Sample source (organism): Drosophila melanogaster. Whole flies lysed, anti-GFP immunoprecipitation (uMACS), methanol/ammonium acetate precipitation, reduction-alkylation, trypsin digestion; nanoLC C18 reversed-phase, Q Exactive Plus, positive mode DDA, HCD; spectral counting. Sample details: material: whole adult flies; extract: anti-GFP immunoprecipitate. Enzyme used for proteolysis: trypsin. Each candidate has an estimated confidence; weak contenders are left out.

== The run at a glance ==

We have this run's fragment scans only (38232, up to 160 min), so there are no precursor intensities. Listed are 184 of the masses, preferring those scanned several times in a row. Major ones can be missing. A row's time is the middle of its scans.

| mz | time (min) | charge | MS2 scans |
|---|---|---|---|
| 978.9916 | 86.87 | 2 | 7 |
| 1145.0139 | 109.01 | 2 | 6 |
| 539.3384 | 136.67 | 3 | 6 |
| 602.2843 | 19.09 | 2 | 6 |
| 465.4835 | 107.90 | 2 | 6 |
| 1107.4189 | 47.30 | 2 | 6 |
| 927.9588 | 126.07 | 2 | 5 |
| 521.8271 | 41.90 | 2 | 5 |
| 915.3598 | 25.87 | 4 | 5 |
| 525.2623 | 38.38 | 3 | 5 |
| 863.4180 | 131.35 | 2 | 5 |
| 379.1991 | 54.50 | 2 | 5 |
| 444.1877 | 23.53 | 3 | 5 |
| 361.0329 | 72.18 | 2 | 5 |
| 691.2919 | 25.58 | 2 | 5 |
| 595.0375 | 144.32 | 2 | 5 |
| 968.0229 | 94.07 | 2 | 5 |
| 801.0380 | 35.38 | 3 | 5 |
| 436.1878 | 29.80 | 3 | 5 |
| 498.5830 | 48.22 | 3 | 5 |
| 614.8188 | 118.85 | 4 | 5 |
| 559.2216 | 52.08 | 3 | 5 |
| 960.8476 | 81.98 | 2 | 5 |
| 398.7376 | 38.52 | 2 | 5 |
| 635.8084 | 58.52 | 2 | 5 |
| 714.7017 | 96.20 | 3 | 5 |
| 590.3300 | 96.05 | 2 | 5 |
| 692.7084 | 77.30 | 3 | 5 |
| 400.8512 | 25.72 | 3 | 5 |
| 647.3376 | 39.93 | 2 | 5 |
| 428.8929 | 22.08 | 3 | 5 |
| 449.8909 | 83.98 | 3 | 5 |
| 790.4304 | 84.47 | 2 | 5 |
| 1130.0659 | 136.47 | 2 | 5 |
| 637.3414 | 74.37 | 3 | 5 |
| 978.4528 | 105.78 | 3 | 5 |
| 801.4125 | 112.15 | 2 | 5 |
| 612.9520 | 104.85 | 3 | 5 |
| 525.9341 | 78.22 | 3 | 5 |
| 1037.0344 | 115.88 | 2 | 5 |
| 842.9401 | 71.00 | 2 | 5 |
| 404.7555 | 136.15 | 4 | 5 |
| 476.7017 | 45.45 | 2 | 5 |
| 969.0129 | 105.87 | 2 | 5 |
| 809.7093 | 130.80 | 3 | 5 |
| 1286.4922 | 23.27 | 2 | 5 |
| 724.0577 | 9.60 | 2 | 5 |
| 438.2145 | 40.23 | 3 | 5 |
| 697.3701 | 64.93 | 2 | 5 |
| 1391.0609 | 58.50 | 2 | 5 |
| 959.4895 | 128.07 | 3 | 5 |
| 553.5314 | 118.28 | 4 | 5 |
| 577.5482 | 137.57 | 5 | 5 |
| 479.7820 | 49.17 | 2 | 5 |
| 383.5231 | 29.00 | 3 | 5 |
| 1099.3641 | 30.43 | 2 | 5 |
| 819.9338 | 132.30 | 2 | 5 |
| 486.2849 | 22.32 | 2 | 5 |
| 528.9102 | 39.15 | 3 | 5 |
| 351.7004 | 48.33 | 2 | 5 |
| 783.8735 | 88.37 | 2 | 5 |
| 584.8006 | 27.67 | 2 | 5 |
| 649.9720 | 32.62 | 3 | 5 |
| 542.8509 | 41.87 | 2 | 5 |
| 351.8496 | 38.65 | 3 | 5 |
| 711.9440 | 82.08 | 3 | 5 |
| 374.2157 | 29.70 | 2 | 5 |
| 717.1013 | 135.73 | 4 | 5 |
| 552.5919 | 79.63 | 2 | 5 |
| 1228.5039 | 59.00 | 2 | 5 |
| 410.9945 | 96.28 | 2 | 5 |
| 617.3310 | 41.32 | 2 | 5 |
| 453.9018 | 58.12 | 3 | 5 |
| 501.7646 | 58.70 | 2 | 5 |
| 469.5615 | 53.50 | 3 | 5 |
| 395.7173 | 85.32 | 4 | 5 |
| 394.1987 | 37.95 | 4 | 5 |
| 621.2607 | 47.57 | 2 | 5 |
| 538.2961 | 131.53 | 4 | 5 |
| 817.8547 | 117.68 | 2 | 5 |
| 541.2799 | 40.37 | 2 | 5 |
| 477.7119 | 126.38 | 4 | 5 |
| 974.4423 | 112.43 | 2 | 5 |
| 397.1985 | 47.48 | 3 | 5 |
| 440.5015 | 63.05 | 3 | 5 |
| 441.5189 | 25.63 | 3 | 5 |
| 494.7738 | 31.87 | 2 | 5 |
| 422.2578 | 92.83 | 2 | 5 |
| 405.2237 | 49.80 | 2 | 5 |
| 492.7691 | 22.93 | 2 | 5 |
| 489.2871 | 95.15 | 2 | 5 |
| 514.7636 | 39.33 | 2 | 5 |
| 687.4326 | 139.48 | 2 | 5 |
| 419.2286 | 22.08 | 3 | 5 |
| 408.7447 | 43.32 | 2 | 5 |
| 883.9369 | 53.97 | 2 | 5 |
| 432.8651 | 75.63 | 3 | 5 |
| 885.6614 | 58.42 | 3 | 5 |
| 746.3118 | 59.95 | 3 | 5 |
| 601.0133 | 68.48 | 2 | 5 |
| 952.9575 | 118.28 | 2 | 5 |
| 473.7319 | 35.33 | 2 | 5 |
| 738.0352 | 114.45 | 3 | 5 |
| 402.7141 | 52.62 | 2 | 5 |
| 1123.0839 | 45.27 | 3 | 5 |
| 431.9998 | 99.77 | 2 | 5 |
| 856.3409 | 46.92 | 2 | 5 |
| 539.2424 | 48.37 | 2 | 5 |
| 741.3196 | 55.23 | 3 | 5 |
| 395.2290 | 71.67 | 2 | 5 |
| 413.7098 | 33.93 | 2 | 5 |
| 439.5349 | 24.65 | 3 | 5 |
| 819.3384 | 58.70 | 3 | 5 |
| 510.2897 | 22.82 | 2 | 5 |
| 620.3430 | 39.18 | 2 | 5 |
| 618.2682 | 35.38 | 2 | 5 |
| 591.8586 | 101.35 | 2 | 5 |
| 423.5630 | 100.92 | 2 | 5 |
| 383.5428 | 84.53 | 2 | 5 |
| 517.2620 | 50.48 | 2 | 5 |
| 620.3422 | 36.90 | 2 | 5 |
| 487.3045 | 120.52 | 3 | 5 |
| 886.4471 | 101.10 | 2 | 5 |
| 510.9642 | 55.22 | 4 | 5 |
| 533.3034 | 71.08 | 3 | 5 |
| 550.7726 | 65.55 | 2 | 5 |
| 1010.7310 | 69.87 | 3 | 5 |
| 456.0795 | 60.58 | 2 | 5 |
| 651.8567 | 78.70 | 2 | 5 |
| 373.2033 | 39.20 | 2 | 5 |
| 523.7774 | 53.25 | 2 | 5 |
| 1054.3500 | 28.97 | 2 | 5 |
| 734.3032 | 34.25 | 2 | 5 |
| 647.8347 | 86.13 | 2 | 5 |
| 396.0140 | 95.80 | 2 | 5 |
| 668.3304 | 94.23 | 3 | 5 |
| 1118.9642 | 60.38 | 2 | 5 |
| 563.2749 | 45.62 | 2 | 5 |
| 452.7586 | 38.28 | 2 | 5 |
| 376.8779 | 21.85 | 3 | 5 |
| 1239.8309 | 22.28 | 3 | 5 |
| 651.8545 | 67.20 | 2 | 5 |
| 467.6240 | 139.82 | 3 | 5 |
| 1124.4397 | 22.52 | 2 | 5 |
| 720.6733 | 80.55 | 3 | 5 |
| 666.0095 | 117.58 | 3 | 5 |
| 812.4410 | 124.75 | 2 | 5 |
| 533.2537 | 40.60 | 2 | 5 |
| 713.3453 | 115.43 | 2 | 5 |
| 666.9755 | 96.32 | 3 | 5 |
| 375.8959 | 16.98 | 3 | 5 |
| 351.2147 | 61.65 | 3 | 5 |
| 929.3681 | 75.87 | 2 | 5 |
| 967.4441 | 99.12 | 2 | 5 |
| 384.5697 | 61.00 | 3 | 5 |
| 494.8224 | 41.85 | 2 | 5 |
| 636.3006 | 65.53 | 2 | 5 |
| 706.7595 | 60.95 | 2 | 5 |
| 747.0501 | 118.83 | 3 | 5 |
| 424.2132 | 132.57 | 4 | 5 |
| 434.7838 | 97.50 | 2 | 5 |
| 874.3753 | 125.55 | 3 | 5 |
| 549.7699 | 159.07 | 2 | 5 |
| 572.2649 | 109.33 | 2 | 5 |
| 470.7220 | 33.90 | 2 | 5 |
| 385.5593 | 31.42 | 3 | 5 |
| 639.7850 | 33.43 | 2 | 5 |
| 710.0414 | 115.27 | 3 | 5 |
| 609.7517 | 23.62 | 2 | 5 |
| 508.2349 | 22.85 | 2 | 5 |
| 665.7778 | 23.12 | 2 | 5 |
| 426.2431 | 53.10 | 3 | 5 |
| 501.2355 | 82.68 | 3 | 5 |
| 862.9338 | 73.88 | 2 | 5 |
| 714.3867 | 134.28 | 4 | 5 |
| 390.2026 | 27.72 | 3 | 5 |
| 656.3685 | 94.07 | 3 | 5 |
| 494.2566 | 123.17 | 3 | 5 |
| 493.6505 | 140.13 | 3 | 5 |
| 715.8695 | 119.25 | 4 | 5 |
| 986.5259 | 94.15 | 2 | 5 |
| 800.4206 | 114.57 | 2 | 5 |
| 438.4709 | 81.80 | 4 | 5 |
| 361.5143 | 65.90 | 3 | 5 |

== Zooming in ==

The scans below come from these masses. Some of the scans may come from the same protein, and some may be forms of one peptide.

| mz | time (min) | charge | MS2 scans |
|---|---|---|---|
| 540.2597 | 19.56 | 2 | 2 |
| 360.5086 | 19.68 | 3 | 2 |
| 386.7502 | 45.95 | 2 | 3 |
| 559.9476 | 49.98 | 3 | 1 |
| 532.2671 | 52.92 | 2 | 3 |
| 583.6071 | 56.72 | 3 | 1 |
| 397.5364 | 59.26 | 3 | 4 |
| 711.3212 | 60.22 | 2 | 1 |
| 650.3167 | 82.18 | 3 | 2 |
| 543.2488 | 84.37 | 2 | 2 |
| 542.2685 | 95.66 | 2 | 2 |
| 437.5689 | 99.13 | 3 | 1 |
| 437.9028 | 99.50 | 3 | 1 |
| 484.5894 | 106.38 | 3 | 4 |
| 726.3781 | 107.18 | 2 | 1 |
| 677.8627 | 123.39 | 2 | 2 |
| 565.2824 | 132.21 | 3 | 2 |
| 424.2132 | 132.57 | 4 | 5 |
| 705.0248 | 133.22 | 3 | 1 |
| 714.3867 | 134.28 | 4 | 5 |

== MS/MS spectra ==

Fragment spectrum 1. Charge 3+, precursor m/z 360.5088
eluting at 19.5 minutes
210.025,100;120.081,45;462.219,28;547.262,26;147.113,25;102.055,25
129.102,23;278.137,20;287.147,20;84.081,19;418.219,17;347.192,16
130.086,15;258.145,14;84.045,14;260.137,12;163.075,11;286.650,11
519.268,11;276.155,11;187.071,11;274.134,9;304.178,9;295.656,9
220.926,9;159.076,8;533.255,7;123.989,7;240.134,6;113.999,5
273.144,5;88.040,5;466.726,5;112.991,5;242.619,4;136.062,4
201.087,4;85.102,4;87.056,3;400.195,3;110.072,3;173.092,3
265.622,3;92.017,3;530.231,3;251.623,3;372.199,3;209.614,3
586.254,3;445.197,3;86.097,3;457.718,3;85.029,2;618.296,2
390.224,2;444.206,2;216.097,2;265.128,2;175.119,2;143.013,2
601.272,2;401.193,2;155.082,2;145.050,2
Rank 1: FRNEADAEK (near certain, 99%)
From: Splicing factor U2af 38 kDa subunit (U2af38, Q94535)
Marked peaks:
ion	m/z
E-18 immonium	84.045
K-17 immonium	84.081
N immonium	87.056
D immonium	88.040
E immonium	102.055
F immonium	120.081
y1-18	129.102
y1-17	130.086
y1	147.113
internal-AD-28	159.076
internal-EA-28	173.092
internal-AD	187.071
internal-EA	201.087
b3^2	209.614
y2-18	258.145
b4-18^2	265.128
b4-17^2	265.622
b4^2	274.134
y2	276.155
b2-17	287.147
b2	304.178
y3	347.192
a3	390.224
internal-RNE	400.195
b3-17	401.193
b3	418.219
y4-18	444.206
y4-17	445.197
y8-18^2	457.718
y4	462.219
y8^2	466.726
a4	519.268
b4-17	530.231
y5	533.255
b4	547.262
b5-17	601.272
b5	618.296

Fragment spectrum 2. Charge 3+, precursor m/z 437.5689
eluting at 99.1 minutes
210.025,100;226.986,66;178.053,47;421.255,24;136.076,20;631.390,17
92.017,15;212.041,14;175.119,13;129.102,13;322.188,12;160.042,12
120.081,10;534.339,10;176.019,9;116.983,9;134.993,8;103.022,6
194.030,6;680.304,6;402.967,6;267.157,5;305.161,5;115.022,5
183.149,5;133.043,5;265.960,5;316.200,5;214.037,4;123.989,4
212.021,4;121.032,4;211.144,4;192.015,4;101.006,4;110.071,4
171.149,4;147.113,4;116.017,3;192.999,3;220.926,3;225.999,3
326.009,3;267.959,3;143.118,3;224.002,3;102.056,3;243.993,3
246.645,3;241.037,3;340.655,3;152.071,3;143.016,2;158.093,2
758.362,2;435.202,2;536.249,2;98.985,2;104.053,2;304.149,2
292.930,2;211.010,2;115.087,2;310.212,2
Rank 1: VKEYC(cam)PLVFR (near certain, 99%)
From: Phosphatidylinositol 5-phosphate 4-kinase, isoform A (PIP4K, Q8SXX1)
Marked peaks:
ion	m/z
E immonium	102.056
F immonium	120.081
C(cam) immonium	133.043
Y immonium	136.076
y1-17	158.093
y1	175.119
b2-17	211.144
y2-17	305.161
internal-PLV	310.212
y5^2	316.200
y2	322.188
b5^2	340.655
y3	421.255
y4	534.339
y5	631.390
b5	680.304

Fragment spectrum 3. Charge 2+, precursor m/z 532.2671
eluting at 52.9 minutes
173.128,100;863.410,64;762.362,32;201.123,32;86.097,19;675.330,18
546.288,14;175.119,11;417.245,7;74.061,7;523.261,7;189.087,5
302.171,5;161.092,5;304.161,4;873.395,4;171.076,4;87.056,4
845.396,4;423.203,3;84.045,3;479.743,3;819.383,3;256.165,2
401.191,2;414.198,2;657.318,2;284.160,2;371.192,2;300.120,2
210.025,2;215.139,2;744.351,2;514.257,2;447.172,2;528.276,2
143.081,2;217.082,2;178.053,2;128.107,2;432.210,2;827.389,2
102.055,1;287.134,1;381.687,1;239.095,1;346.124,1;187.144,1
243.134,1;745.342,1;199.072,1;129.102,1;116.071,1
Rank 1: SLTSEEIER (near certain, 99%)
From: Phosphatidylinositol 5-phosphate 4-kinase, isoform A (PIP4K, Q8SXX1)
Marked peaks:
ion	m/z
T immonium	74.061
E-18 immonium	84.045
L/I immonium	86.097
E immonium	102.055
internal-TS-28	161.092
internal-TS-18	171.076
a2	173.128
y1	175.119
internal-LT-28	187.144
internal-TS	189.087
internal-SE-18	199.072
b2	201.123
internal-LT	215.139
internal-SE	217.082
internal-EI	243.134
b3-18	284.160
y2-17	287.134
b3	302.171
y2	304.161
internal-SEE	346.124
b4-18	371.192
y6^2	381.687
y3	417.245
y7-18^2	423.203
y7^2	432.210
internal-TSEE	447.172
y8-18^2	479.743
p-18^2	523.261
y4-18	528.276
y4	546.288
y5-18	657.318
y5	675.330
y6-18	744.351
y6-17	745.342
y6	762.362
y7-18	845.396
y7	863.410

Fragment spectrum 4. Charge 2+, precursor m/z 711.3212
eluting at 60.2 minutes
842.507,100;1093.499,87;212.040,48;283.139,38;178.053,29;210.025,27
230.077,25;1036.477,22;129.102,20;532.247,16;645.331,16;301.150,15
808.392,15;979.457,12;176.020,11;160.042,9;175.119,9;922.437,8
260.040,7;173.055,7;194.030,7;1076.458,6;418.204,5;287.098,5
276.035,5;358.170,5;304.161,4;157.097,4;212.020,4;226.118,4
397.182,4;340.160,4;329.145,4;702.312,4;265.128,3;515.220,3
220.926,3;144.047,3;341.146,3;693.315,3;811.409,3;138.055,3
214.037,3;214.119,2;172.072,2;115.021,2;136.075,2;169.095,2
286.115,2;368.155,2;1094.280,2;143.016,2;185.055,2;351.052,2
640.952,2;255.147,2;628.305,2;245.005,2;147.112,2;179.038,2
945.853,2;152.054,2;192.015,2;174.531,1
Rank 1: GDGVGGGNYLNNER (near certain, 99%)
From: Splicing factor U2af 38 kDa subunit (U2af38, Q94535)
Marked peaks:
ion	m/z
Y immonium	136.075
internal-GGG	172.072
b2	173.055
y1	175.119
internal-GVG	214.119
b3	230.077
internal-GGGN	286.115
a4	301.150
y2	304.161
b4	329.145
b5-18	368.155
y3	418.204
y4-17	515.220
y4	532.247
y5-17	628.305
y5	645.331
p-18^2	702.312
y6	808.392
y7	922.437
y8	979.457
y9	1036.477
y10	1093.499

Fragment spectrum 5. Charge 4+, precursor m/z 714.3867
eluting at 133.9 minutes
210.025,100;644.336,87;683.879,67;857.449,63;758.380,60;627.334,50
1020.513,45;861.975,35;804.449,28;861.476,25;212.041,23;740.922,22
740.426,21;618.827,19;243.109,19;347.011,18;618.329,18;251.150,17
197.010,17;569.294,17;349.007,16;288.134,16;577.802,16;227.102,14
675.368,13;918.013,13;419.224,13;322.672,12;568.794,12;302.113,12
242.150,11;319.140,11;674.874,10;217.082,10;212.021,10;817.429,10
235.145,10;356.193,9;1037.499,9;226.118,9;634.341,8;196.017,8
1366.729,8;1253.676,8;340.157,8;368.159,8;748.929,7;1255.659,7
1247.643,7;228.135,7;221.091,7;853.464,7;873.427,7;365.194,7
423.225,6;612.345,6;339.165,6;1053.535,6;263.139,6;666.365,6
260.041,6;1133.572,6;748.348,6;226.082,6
Rank 1: IHNKPTFSQTVLLQNLYVNPQNSAK (near certain, 99%)
From: Splicing factor U2af 38 kDa subunit (U2af38, Q94535)
Marked peaks:
ion	m/z
internal-PQ	226.118
internal-NL	228.135
internal-YV-28	235.145
internal-LQ	242.150
internal-QN	243.109
b2	251.150
internal-YV	263.139
y6^2	322.672
internal-LQN	356.193
b3	365.194
y4	419.224
b10-18^2	568.794
b10-17^2	569.294
b10^2	577.802
b16^3	612.345
b11-18^2	618.329
b11-17^2	618.827
b11^2	627.334
y6	644.336
b12-18^2	674.874
b12-17^2	675.368
b12^2	683.879
b13^2	740.426
b13^2 13C	740.922
y7	758.380
b14^2	804.449
y8	857.449
b15^2	861.476
b15^2 13C	861.975
b16^2	918.013
y9	1020.513
b9	1053.535
y11	1247.643
b11	1253.676

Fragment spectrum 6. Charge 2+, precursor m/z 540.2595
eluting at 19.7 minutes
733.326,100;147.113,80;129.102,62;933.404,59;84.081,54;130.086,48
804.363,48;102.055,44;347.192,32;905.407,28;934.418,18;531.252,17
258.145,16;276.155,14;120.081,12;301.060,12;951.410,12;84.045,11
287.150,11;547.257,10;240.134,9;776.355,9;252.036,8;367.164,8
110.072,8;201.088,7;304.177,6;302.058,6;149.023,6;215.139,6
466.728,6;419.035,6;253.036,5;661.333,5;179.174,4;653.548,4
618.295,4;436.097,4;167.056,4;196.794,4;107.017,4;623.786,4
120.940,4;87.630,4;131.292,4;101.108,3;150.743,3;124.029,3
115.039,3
Same neutral mass as scan 1, at another charge and at about the same time. Recurring here: scan 1's b2, b4, b5, y1, y2, y3 and y8^2.
Rank 1: FRNEADAEK (near certain, 99%)
From: Splicing factor U2af 38 kDa subunit (U2af38, Q94535)
Marked peaks:
ion	m/z
E-18 immonium	84.045
K-17 immonium	84.081
K immonium	101.108
E immonium	102.055
F immonium	120.081
y1-18	129.102
y1-17	130.086
y1	147.113
internal-EA	201.088
y2-18	258.145
y2	276.155
b2-17	287.150
b2	304.177
y3	347.192
b6^2	367.164
y8^2	466.728
p-18^2	531.252
b4	547.257
b5	618.295
b6	733.326
b7	804.363
a8	905.407
b8	933.404

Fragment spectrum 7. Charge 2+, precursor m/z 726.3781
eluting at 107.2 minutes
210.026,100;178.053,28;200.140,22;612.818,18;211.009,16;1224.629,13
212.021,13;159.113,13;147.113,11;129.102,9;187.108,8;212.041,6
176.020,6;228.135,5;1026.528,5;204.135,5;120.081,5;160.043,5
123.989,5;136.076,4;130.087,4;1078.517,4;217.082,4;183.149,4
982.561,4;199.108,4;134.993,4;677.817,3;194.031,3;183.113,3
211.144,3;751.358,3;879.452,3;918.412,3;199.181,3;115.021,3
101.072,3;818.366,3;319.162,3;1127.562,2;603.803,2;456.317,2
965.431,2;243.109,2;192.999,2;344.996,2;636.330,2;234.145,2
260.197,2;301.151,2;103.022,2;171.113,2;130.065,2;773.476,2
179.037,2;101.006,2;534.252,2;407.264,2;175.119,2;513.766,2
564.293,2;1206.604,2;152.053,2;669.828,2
Rank 1: NLPTFKDNDFIK (near certain, 99%)
From: Phosphatidylinositol 5-phosphate 4-kinase, isoform A (PIP4K, Q8SXX1)
Marked peaks:
ion	m/z
F immonium	120.081
y1-18	129.102
y1-17	130.087
y1	147.113
a2	200.140
b2	228.135
y2	260.197
y3	407.264
y8^2	513.766
y9^2	564.293
y10-18^2	603.803
y10^2	612.818
y5	636.330
y6	751.358
y7	879.452
y8	1026.528
y9	1127.562
y10-18	1206.604
y10	1224.629

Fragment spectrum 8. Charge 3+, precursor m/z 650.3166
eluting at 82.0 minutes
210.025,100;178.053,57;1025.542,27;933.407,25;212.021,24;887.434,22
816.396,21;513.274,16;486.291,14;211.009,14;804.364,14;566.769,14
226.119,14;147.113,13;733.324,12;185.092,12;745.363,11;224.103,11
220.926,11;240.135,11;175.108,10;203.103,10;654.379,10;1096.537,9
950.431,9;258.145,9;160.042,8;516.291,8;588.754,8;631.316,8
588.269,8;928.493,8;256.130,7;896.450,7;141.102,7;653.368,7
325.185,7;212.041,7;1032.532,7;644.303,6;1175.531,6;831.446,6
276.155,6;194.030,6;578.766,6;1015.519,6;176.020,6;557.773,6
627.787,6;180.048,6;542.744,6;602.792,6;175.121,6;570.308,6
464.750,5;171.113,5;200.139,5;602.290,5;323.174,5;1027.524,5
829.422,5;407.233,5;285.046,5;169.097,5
Rank 1: FRNEADAEKAANDLNNR picked at isotope +1 (near certain, 99%)
From: Splicing factor U2af 38 kDa subunit (U2af38, Q94535)
Marked peaks:
ion	m/z
y1	175.121
y4	516.291
b10-18^2	557.773
b10^2	566.769
b11^2	602.290
b11^2 13C	602.792
y5	631.316
p-17^3	644.303
b6	733.324
y6	745.363
b7	804.364
y7	816.396
y8	887.434
b8	933.407
y9	1015.519

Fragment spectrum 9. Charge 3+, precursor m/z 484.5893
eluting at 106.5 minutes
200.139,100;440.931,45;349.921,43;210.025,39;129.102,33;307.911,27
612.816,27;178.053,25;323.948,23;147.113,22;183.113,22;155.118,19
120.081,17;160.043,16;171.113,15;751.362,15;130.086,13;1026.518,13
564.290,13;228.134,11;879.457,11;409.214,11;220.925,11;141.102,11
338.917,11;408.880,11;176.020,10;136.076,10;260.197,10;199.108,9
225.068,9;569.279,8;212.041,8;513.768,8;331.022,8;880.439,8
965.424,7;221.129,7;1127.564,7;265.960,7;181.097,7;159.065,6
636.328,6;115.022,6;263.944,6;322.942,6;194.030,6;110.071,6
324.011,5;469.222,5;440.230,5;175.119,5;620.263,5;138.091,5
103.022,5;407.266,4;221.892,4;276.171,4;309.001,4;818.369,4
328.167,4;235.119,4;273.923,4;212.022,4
Same neutral mass as scan 7, at another charge. Recurring here: scan 7's y3, y6, y7, y8, y8^2, y9, y9^2 and y10^2.
Rank 1: NLPTFKDNDFIK (near certain, 99%)
From: Phosphatidylinositol 5-phosphate 4-kinase, isoform A (PIP4K, Q8SXX1)
Marked peaks:
ion	m/z
F immonium	120.081
y1-18	129.102
y1-17	130.086
y1	147.113
a2	200.139
b2	228.134
y2	260.197
y3	407.266
y10^3	408.880
y10^3 13C	409.214
y7^2	440.230
y8^2	513.768
y9^2	564.290
y10^2	612.816
y6	751.362
y7	879.457
y8	1026.518
y9	1127.564

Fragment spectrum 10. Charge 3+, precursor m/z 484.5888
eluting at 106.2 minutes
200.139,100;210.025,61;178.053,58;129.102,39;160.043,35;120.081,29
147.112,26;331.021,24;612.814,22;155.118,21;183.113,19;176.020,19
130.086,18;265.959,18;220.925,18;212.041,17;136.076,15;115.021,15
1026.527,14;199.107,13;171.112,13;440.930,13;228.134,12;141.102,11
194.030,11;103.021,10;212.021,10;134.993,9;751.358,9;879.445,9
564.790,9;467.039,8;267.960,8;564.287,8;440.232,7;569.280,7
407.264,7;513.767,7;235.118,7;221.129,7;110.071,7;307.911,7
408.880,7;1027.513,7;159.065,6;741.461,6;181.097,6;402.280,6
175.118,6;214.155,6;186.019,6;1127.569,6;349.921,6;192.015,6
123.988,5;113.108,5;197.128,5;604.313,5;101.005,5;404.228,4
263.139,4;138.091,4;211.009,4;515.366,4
The same precursor as scan 9 and at about the same time. The peaks in common include scan 9's y7, y7^2, y8, y8^2, y9, y9^2, y10^2 and y10^3.
Rank 1: NLPTFKDNDFIK (near certain, 99%)
From: Phosphatidylinositol 5-phosphate 4-kinase, isoform A (PIP4K, Q8SXX1)
Marked peaks:
ion	m/z
F immonium	120.081
y1-18	129.102
y1-17	130.086
y1	147.112
a2	200.139
b2	228.134
y3	407.264
y10^3	408.880
y7^2	440.232
y8^2	513.767
y9^2	564.287
y9^2 13C	564.790
y10^2	612.814
y6	751.358
y7	879.445
y8	1026.527
y9	1127.569

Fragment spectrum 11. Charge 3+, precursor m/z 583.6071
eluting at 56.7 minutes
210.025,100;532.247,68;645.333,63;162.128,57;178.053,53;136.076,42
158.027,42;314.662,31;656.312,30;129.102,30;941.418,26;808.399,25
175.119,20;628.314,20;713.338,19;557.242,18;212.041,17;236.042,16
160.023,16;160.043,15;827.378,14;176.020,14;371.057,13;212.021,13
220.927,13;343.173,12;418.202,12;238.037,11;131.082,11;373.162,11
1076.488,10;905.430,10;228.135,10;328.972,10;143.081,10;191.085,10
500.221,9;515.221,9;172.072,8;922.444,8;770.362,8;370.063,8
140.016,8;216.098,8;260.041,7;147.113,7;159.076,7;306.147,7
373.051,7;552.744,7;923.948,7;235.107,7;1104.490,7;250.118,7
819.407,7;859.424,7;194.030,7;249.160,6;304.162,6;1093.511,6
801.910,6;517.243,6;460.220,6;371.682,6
Against scan 4, this peptide measures about 327.17 Da heavier. The peaks in common include scan 4's y1, y2, y3, y4, y5, y6, y7 and y10. Shifted by that mass: that scan's b2 to 500.221 (b6 here), b3 to 557.242 (b7 here), b4 to 656.312 (b8 here).
Rank 1: GGGRGDGVGGGNYLNNER (near certain, 99%)
From: Splicing factor U2af 38 kDa subunit (U2af38, Q94535)
Marked peaks:
ion	m/z
Y immonium	136.076
b3	172.072
y1	175.119
internal-LN	228.135
y2	304.162
y5-17^2	314.662
y3	418.202
b6	500.221
y4-17	515.221
y4	532.247
b13^2	552.744
b7	557.242
y5-17	628.314
y5	645.333
b8	656.312
b9	713.338
b10	770.362
y6	808.399
b11	827.378
y7	922.444
b12	941.418
y10-17	1076.488
y10	1093.511
b13	1104.490

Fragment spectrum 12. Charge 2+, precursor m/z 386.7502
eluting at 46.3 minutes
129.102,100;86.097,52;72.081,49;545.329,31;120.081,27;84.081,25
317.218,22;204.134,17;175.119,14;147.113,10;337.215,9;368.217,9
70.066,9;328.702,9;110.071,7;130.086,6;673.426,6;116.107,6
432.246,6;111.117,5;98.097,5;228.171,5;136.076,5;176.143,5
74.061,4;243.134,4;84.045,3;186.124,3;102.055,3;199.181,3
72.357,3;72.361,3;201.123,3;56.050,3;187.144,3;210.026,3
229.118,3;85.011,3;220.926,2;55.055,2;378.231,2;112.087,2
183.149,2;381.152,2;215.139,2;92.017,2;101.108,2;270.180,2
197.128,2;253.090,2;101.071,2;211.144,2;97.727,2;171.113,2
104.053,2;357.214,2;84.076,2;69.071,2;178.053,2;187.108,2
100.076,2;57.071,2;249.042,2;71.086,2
Rank 1: VKLDIGK (near certain, 99%)
From: Phosphatidylinositol 5-phosphate 4-kinase, isoform A (PIP4K, Q8SXX1)
Marked peaks:
ion	m/z
V immonium	72.081
K-17 immonium	84.081
L/I immonium	86.097
K immonium	101.108
y1-18	129.102
y1-17	130.086
y1	147.113
internal-IG	171.113
y2-18	186.124
y2-17	187.108
internal-LD-28	201.123
y2	204.134
b2-17	211.144
b2	228.171
internal-LD	229.118
y3	317.218
y6-17^2	328.702
y6^2	337.215
internal-KLD	357.214
y4	432.246
y5	545.329
y6	673.426

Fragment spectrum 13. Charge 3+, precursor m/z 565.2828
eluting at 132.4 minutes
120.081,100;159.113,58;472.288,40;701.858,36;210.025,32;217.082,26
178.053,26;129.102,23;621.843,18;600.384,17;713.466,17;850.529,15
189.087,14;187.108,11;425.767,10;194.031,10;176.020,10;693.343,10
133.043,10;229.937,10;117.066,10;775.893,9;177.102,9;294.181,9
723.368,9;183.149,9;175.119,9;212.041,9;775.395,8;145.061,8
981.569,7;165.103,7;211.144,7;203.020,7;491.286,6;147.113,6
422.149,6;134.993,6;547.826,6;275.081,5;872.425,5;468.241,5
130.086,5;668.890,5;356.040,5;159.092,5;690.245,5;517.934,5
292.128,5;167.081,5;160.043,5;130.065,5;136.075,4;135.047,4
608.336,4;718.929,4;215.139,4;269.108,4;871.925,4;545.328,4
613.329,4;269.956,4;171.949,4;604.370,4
Rank 1: SGFC(cam)NFMHLKPISR (near certain, 99%)
From: Splicing factor U2af 38 kDa subunit (U2af38, Q94535)
Marked peaks:
ion	m/z
a2	117.066
F immonium	120.081
C(cam) immonium	133.043
b2	145.061
y1	175.119
internal-PI-28	183.149
internal-PI	211.144
internal-MH	269.108
internal-C(cam)N	275.081
b3	292.128
internal-FC(cam)N	422.149
y7^2	425.767
y11^3	468.241
y4	472.288
y8^2	491.286
y5	600.384
y10-17^2	613.329
y10^2	621.843
y11-17^2	693.343
y11^2	701.858
y6	713.466
y12^2	775.395
y12^2 13C	775.893
y7	850.529
y8	981.569

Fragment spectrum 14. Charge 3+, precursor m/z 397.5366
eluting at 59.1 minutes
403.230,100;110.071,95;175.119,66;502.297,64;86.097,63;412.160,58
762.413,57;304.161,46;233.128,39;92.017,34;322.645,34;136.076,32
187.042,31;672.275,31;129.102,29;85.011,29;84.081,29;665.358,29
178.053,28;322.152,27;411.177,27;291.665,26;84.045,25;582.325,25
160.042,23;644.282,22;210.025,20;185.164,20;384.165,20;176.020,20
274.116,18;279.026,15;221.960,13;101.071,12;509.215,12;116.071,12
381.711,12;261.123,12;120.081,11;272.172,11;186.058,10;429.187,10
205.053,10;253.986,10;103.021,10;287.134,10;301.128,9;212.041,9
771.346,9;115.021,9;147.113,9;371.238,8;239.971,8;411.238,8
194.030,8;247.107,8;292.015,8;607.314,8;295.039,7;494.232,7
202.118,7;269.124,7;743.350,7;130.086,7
Rank 1: QYHPYVVER (near certain, 99%)
From: Phosphatidylinositol 5-phosphate 4-kinase, isoform A (PIP4K, Q8SXX1)
Marked peaks:
ion	m/z
E-18 immonium	84.045
a1	101.071
H immonium	110.071
Y immonium	136.076
y1	175.119
y3^2	202.118
internal-PY-28	233.128
internal-PY	261.123
b2-18	274.116
y2-17	287.134
internal-YH	301.128
y2	304.161
y6^2	381.711
y3	403.230
b3-18	411.177
b3-17	412.160
b3	429.187
y4	502.297
b4-17	509.215
y5	665.358
b5-17	672.275
y6	762.413
b6-17	771.346

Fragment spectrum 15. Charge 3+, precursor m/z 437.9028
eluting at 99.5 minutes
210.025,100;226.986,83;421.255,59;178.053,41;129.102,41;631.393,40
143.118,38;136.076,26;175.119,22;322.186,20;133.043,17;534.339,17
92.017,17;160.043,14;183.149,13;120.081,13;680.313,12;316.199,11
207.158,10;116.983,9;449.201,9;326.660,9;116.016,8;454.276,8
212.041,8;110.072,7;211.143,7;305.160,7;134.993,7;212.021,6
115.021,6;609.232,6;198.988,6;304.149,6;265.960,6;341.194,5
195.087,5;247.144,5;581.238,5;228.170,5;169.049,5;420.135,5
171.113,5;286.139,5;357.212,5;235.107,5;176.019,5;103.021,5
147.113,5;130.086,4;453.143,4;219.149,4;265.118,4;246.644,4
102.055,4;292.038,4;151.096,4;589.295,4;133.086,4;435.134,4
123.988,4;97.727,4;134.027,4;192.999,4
Rank 1: VKEYC(cam)PLVFR picked at isotope +1 (near certain, 99%)
From: Phosphatidylinositol 5-phosphate 4-kinase, isoform A (PIP4K, Q8SXX1)
Marked peaks:
ion	m/z
E immonium	102.055
F immonium	120.081
C(cam) immonium	133.043
Y immonium	136.076
y1	175.119
b2-17	211.143
b2	228.170
y2-17	305.160
y5^2	316.199
y2	322.186
b3	357.212
y3	421.255
internal-EYC(cam)-18	435.134
internal-EYC(cam)	453.143
y4	534.339
internal-KEYC(cam)	581.238
y5	631.393
b5	680.313

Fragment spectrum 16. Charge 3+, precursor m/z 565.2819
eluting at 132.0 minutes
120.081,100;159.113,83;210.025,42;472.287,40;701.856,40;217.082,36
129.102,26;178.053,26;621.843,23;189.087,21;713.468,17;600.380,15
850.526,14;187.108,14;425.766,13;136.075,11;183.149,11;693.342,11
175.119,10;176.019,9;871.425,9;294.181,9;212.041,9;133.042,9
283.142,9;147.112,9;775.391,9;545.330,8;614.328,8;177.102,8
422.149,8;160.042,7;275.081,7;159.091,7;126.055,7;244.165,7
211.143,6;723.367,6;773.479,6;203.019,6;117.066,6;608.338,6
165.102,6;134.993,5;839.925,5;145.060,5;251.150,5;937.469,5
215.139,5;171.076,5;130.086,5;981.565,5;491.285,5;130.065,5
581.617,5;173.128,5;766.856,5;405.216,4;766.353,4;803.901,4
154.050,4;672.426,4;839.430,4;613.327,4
Same precursor as scan 13 and at about the same time. Shared peaks include scan 13's y6, y7, y7^2, y8, y8^2, y10^2, y11^2 and y12^2.
Rank 1: SGFC(cam)NFMHLKPISR (near certain, 99%)
From: Splicing factor U2af 38 kDa subunit (U2af38, Q94535)
Marked peaks:
ion	m/z
a2	117.066
F immonium	120.081
C(cam) immonium	133.042
b2	145.060
y1	175.119
internal-FC(cam)N	422.149
y7^2	425.766
y4	472.287
y8^2	491.285
y5	600.380
y10-17^2	613.327
y10^2	621.843
y11-17^2	693.342
y11^2	701.856
y6	713.468
y12^2	775.391
y13^2	803.901
y7	850.526
y8	981.565

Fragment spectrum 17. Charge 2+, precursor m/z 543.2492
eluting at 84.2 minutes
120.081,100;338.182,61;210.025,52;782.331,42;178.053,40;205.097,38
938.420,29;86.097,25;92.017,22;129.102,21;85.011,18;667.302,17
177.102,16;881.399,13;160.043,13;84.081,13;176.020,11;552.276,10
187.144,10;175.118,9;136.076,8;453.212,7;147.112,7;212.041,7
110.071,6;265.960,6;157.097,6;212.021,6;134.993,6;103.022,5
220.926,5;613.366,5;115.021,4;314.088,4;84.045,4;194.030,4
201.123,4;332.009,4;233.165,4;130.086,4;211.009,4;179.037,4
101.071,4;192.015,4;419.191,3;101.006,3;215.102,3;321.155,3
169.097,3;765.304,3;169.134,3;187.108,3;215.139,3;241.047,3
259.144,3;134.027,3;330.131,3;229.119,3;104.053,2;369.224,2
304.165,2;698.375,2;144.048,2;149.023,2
Rank 1: FGVDDVDYR (near certain, 99%)
From: Phosphatidylinositol 5-phosphate 4-kinase, isoform A (PIP4K, Q8SXX1)
Marked peaks:
ion	m/z
F immonium	120.081
internal-GV-28	129.102
Y immonium	136.076
internal-GV	157.097
y1	175.118
a2	177.102
internal-VD-28	187.108
b2	205.097
internal-VD	215.102
b3	304.165
y2-17	321.155
internal-VDD	330.131
y2	338.182
b4	419.191
y3	453.212
y4	552.276
y5	667.302
y6-17	765.304
y6	782.331
y7	881.399
y8	938.420

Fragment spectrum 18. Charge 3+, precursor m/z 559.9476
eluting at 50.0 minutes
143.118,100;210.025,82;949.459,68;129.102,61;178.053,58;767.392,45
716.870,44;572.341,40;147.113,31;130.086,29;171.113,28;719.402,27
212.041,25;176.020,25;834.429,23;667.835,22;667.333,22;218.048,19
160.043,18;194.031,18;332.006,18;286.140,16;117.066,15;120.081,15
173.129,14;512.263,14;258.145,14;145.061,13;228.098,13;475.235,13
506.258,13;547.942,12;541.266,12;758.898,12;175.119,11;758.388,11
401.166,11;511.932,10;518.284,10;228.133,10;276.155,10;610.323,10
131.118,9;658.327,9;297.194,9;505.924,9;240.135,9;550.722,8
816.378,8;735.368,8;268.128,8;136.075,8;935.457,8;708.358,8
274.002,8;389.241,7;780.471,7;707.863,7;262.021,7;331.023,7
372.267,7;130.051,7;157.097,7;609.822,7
Rank 1: GSTVDREASEKELEK (near certain, 99%)
From: Phosphatidylinositol 5-phosphate 4-kinase, isoform A (PIP4K, Q8SXX1)
Marked peaks:
ion	m/z
a2	117.066
y1-18	129.102
y1-17	130.086
b2	145.061
y1	147.113
b3-18	228.098
y2-18	258.145
y2	276.155
y3	389.241
y13^3	511.932
y13^3 13C	512.263
y4	518.284
y10^2	609.822
y10^2 13C	610.323
y11-18^2	658.327
y11^2	667.333
y11^2 13C	667.835
y12-18^2	707.863
y12-17^2	708.358
y12^2	716.870
y6-17	758.388
y13^2	767.392
b8	816.378
Looks chimeric with: GLDDFPAKEK/2 at m/z 560.29, with b2 171.113, b3 286.140, b4 401.166, y5 572.341, y8 949.459

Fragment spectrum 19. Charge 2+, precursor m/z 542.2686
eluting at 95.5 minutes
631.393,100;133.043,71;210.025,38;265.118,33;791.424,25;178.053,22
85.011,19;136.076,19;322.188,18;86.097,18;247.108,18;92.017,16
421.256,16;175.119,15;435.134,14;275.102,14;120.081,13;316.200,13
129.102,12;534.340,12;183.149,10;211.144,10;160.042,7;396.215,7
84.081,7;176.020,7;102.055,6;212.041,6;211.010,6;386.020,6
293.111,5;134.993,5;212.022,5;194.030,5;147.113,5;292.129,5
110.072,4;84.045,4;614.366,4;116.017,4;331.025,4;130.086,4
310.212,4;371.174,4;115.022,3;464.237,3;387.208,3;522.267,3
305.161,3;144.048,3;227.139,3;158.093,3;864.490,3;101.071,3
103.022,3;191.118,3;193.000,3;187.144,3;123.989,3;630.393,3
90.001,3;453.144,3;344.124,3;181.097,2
Against scan 2, the neutral mass is about 227.16 Da lighter. Recurring here: that scan's y1, y2, y3, y4, y5 and y5^2. Moved by the same mass: scan 2's b5 to 453.144 (b3 here).
Rank 1: EYC(cam)PLVFR (near certain, 99%)
From: Phosphatidylinositol 5-phosphate 4-kinase, isoform A (PIP4K, Q8SXX1)
Marked peaks:
ion	m/z
E-18 immonium	84.045
L/I immonium	86.097
a1	102.055
F immonium	120.081
C(cam) immonium	133.043
Y immonium	136.076
y1-17	158.093
y1	175.119
internal-PL-28	183.149
internal-PL	211.144
a2	265.118
b2-18	275.102
b2	293.111
y2-17	305.161
internal-PLV	310.212
y5^2	316.200
y2	322.188
internal-C(cam)PL	371.174
y6^2	396.215
y3	421.256
b3-18	435.134
b3	453.144
y4	534.340
y5-17	614.366
y5	631.393
y6	791.424

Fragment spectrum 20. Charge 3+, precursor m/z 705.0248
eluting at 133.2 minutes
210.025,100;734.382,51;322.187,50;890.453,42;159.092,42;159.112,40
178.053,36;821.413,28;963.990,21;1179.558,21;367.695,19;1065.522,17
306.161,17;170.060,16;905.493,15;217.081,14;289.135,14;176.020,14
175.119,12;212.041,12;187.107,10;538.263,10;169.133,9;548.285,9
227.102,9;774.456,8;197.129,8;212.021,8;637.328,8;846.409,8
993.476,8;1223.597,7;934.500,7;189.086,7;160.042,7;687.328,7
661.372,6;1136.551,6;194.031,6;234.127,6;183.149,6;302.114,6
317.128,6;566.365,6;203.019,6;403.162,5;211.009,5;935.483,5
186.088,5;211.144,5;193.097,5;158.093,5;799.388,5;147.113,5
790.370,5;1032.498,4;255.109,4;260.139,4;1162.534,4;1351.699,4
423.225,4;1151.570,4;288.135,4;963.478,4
Rank 1: WFGGRPVYSELSPVTDFR (near certain, 99%)
From: Splicing factor U2af 38 kDa subunit (U2af38, Q94535)
Marked peaks:
ion	m/z
y1-17	158.093
W immonium	159.092
internal-PV-28	169.133
y1	175.119
internal-SE-28	189.086
internal-PV	197.129
internal-SE	217.081
a2	306.161
y2	322.187
y6^2	367.695
y4	538.263
y5	637.328
y6	734.382
y7	821.413
y16^2	890.453
y8	934.500
a8	935.483
b8	963.478
y17^2	963.990
b9-18	1032.498
b10-17	1162.534
b10	1179.558

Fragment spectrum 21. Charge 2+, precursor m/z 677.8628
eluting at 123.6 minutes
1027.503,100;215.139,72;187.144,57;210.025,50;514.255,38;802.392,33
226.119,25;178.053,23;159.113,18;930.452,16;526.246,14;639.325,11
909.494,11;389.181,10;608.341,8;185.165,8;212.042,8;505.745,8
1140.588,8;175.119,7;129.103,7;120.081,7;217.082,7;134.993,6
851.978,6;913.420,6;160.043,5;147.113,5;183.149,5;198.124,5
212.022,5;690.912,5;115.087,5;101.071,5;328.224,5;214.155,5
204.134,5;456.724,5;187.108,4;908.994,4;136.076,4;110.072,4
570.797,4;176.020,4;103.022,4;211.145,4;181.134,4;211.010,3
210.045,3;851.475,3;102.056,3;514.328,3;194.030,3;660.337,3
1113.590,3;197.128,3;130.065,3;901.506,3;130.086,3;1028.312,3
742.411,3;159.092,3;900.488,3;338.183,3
Rank 1: TLLPQYLGMYR (near certain, 99%)
From: Phosphatidylinositol 5-phosphate 4-kinase, isoform A (PIP4K, Q8SXX1)
Marked peaks:
ion	m/z
Q immonium	101.071
Y immonium	136.076
y1	175.119
internal-LP-28	183.149
a2	187.144
b2-18	197.128
internal-PQ-28	198.124
internal-LP	211.145
b2	215.139
internal-PQ	226.119
b3	328.224
y2	338.183
internal-PQY	389.181
y8-17^2	505.745
y8^2	514.255
y4	526.246
y9^2	570.797
y5	639.325
y6	802.392
y7-17	913.420
y7	930.452
y8	1027.503
y9	1140.588

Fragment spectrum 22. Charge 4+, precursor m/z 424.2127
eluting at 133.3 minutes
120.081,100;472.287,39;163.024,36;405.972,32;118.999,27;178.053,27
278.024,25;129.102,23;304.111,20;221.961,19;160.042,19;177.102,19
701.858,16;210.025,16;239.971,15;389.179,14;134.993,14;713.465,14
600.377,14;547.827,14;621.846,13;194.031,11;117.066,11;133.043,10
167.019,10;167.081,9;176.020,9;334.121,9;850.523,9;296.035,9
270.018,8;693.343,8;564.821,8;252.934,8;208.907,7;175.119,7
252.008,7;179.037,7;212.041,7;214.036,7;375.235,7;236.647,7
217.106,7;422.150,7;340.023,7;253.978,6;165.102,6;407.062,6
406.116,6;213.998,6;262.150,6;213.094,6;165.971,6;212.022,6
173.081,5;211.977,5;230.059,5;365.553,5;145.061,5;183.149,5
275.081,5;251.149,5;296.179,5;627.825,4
Same neutral mass as scan 16, in a different charge state. Shared peaks include that scan's b2, y1, y4, y5, y6, y7, y10^2 and y11^2.
Rank 1: SGFC(cam)NFMHLKPISR (near certain, 99%)
From: Splicing factor U2af 38 kDa subunit (U2af38, Q94535)
Marked peaks:
ion	m/z
a2	117.066
F immonium	120.081
C(cam) immonium	133.043
b2	145.061
y1	175.119
y4^2	236.647
y2	262.150
y3	375.235
internal-FC(cam)N	422.150
y4	472.287
y9^2	564.821
y5	600.377
y10^2	621.846
y11-17^2	693.343
y11^2	701.858
y6	713.465
y7	850.523

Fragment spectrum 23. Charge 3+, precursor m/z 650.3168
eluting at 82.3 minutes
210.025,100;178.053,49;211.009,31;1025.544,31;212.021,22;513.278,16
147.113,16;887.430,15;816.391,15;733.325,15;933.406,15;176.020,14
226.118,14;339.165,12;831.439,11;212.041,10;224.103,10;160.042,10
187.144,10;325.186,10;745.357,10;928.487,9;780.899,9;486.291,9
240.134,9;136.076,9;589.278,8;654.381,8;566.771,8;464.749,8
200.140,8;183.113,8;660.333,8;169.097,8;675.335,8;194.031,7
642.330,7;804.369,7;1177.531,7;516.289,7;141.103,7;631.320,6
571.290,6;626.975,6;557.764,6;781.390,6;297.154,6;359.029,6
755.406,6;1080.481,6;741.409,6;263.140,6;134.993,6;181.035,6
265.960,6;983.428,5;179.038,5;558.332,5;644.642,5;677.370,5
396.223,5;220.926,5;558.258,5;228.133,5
Rank 1: FRNEADAEKAANDLNNR picked at isotope +1 (near certain, 99%)
From: Splicing factor U2af 38 kDa subunit (U2af38, Q94535)
Marked peaks:
ion	m/z
y4	516.289
b10-18^2	557.764
b10-17^2	558.258
b10^2	566.771
y5	631.320
b6	733.325
y6	745.357
b7	804.369
y7	816.391
y8	887.430
b8	933.406

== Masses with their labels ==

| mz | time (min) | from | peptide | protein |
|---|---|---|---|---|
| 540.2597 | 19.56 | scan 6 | FRNEADAEK | U2af38 |
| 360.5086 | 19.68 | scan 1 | FRNEADAEK | U2af38 |
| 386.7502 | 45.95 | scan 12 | VKLDIGK | PIP4K |
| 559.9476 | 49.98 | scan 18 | GSTVDREASEKELEK | PIP4K |
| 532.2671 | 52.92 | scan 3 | SLTSEEIER | PIP4K |
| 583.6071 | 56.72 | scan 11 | GGGRGDGVGGGNYLNNER | U2af38 |
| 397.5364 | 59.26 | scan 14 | QYHPYVVER | PIP4K |
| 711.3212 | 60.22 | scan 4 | GDGVGGGNYLNNER | U2af38 |
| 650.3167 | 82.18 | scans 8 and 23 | FRNEADAEKAANDLNNR picked at isotope +1 | U2af38 |
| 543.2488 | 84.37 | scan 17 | FGVDDVDYR | PIP4K |
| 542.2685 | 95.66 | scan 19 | EYC(cam)PLVFR | PIP4K |
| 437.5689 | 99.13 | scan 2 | VKEYC(cam)PLVFR | PIP4K |
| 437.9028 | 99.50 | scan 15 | VKEYC(cam)PLVFR picked at isotope +1 | PIP4K |
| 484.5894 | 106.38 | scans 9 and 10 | NLPTFKDNDFIK | PIP4K |
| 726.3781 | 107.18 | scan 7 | NLPTFKDNDFIK | PIP4K |
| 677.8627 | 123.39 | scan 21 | TLLPQYLGMYR | PIP4K |
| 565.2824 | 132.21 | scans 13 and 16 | SGFC(cam)NFMHLKPISR | U2af38 |
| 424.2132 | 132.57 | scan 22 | SGFC(cam)NFMHLKPISR | U2af38 |
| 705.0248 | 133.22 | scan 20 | WFGGRPVYSELSPVTDFR | U2af38 |
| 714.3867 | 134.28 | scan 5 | IHNKPTFSQTVLLQNLYVNPQNSAK | U2af38 |

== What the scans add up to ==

- Scans 1, 4, 5, 6, 8, 11, 13, 16, 20, 22 and 23: 7 peptides of Splicing factor U2af 38 kDa subunit (U2af38, Q94535). These scans cover residues 36-60, 119-153, 168-181 and 218-235 of its 264 residues.
- Scans 2, 3, 7, 9, 10, 12, 14, 15, 17, 18, 19 and 21: 9 peptides of Phosphatidylinositol 5-phosphate 4-kinase, isoform A (PIP4K, Q8SXX1). These scans cover residues 88-97, 103-111, 144-152, 159-167, 171-181, 212-238 and 241-247 of its 404 residues.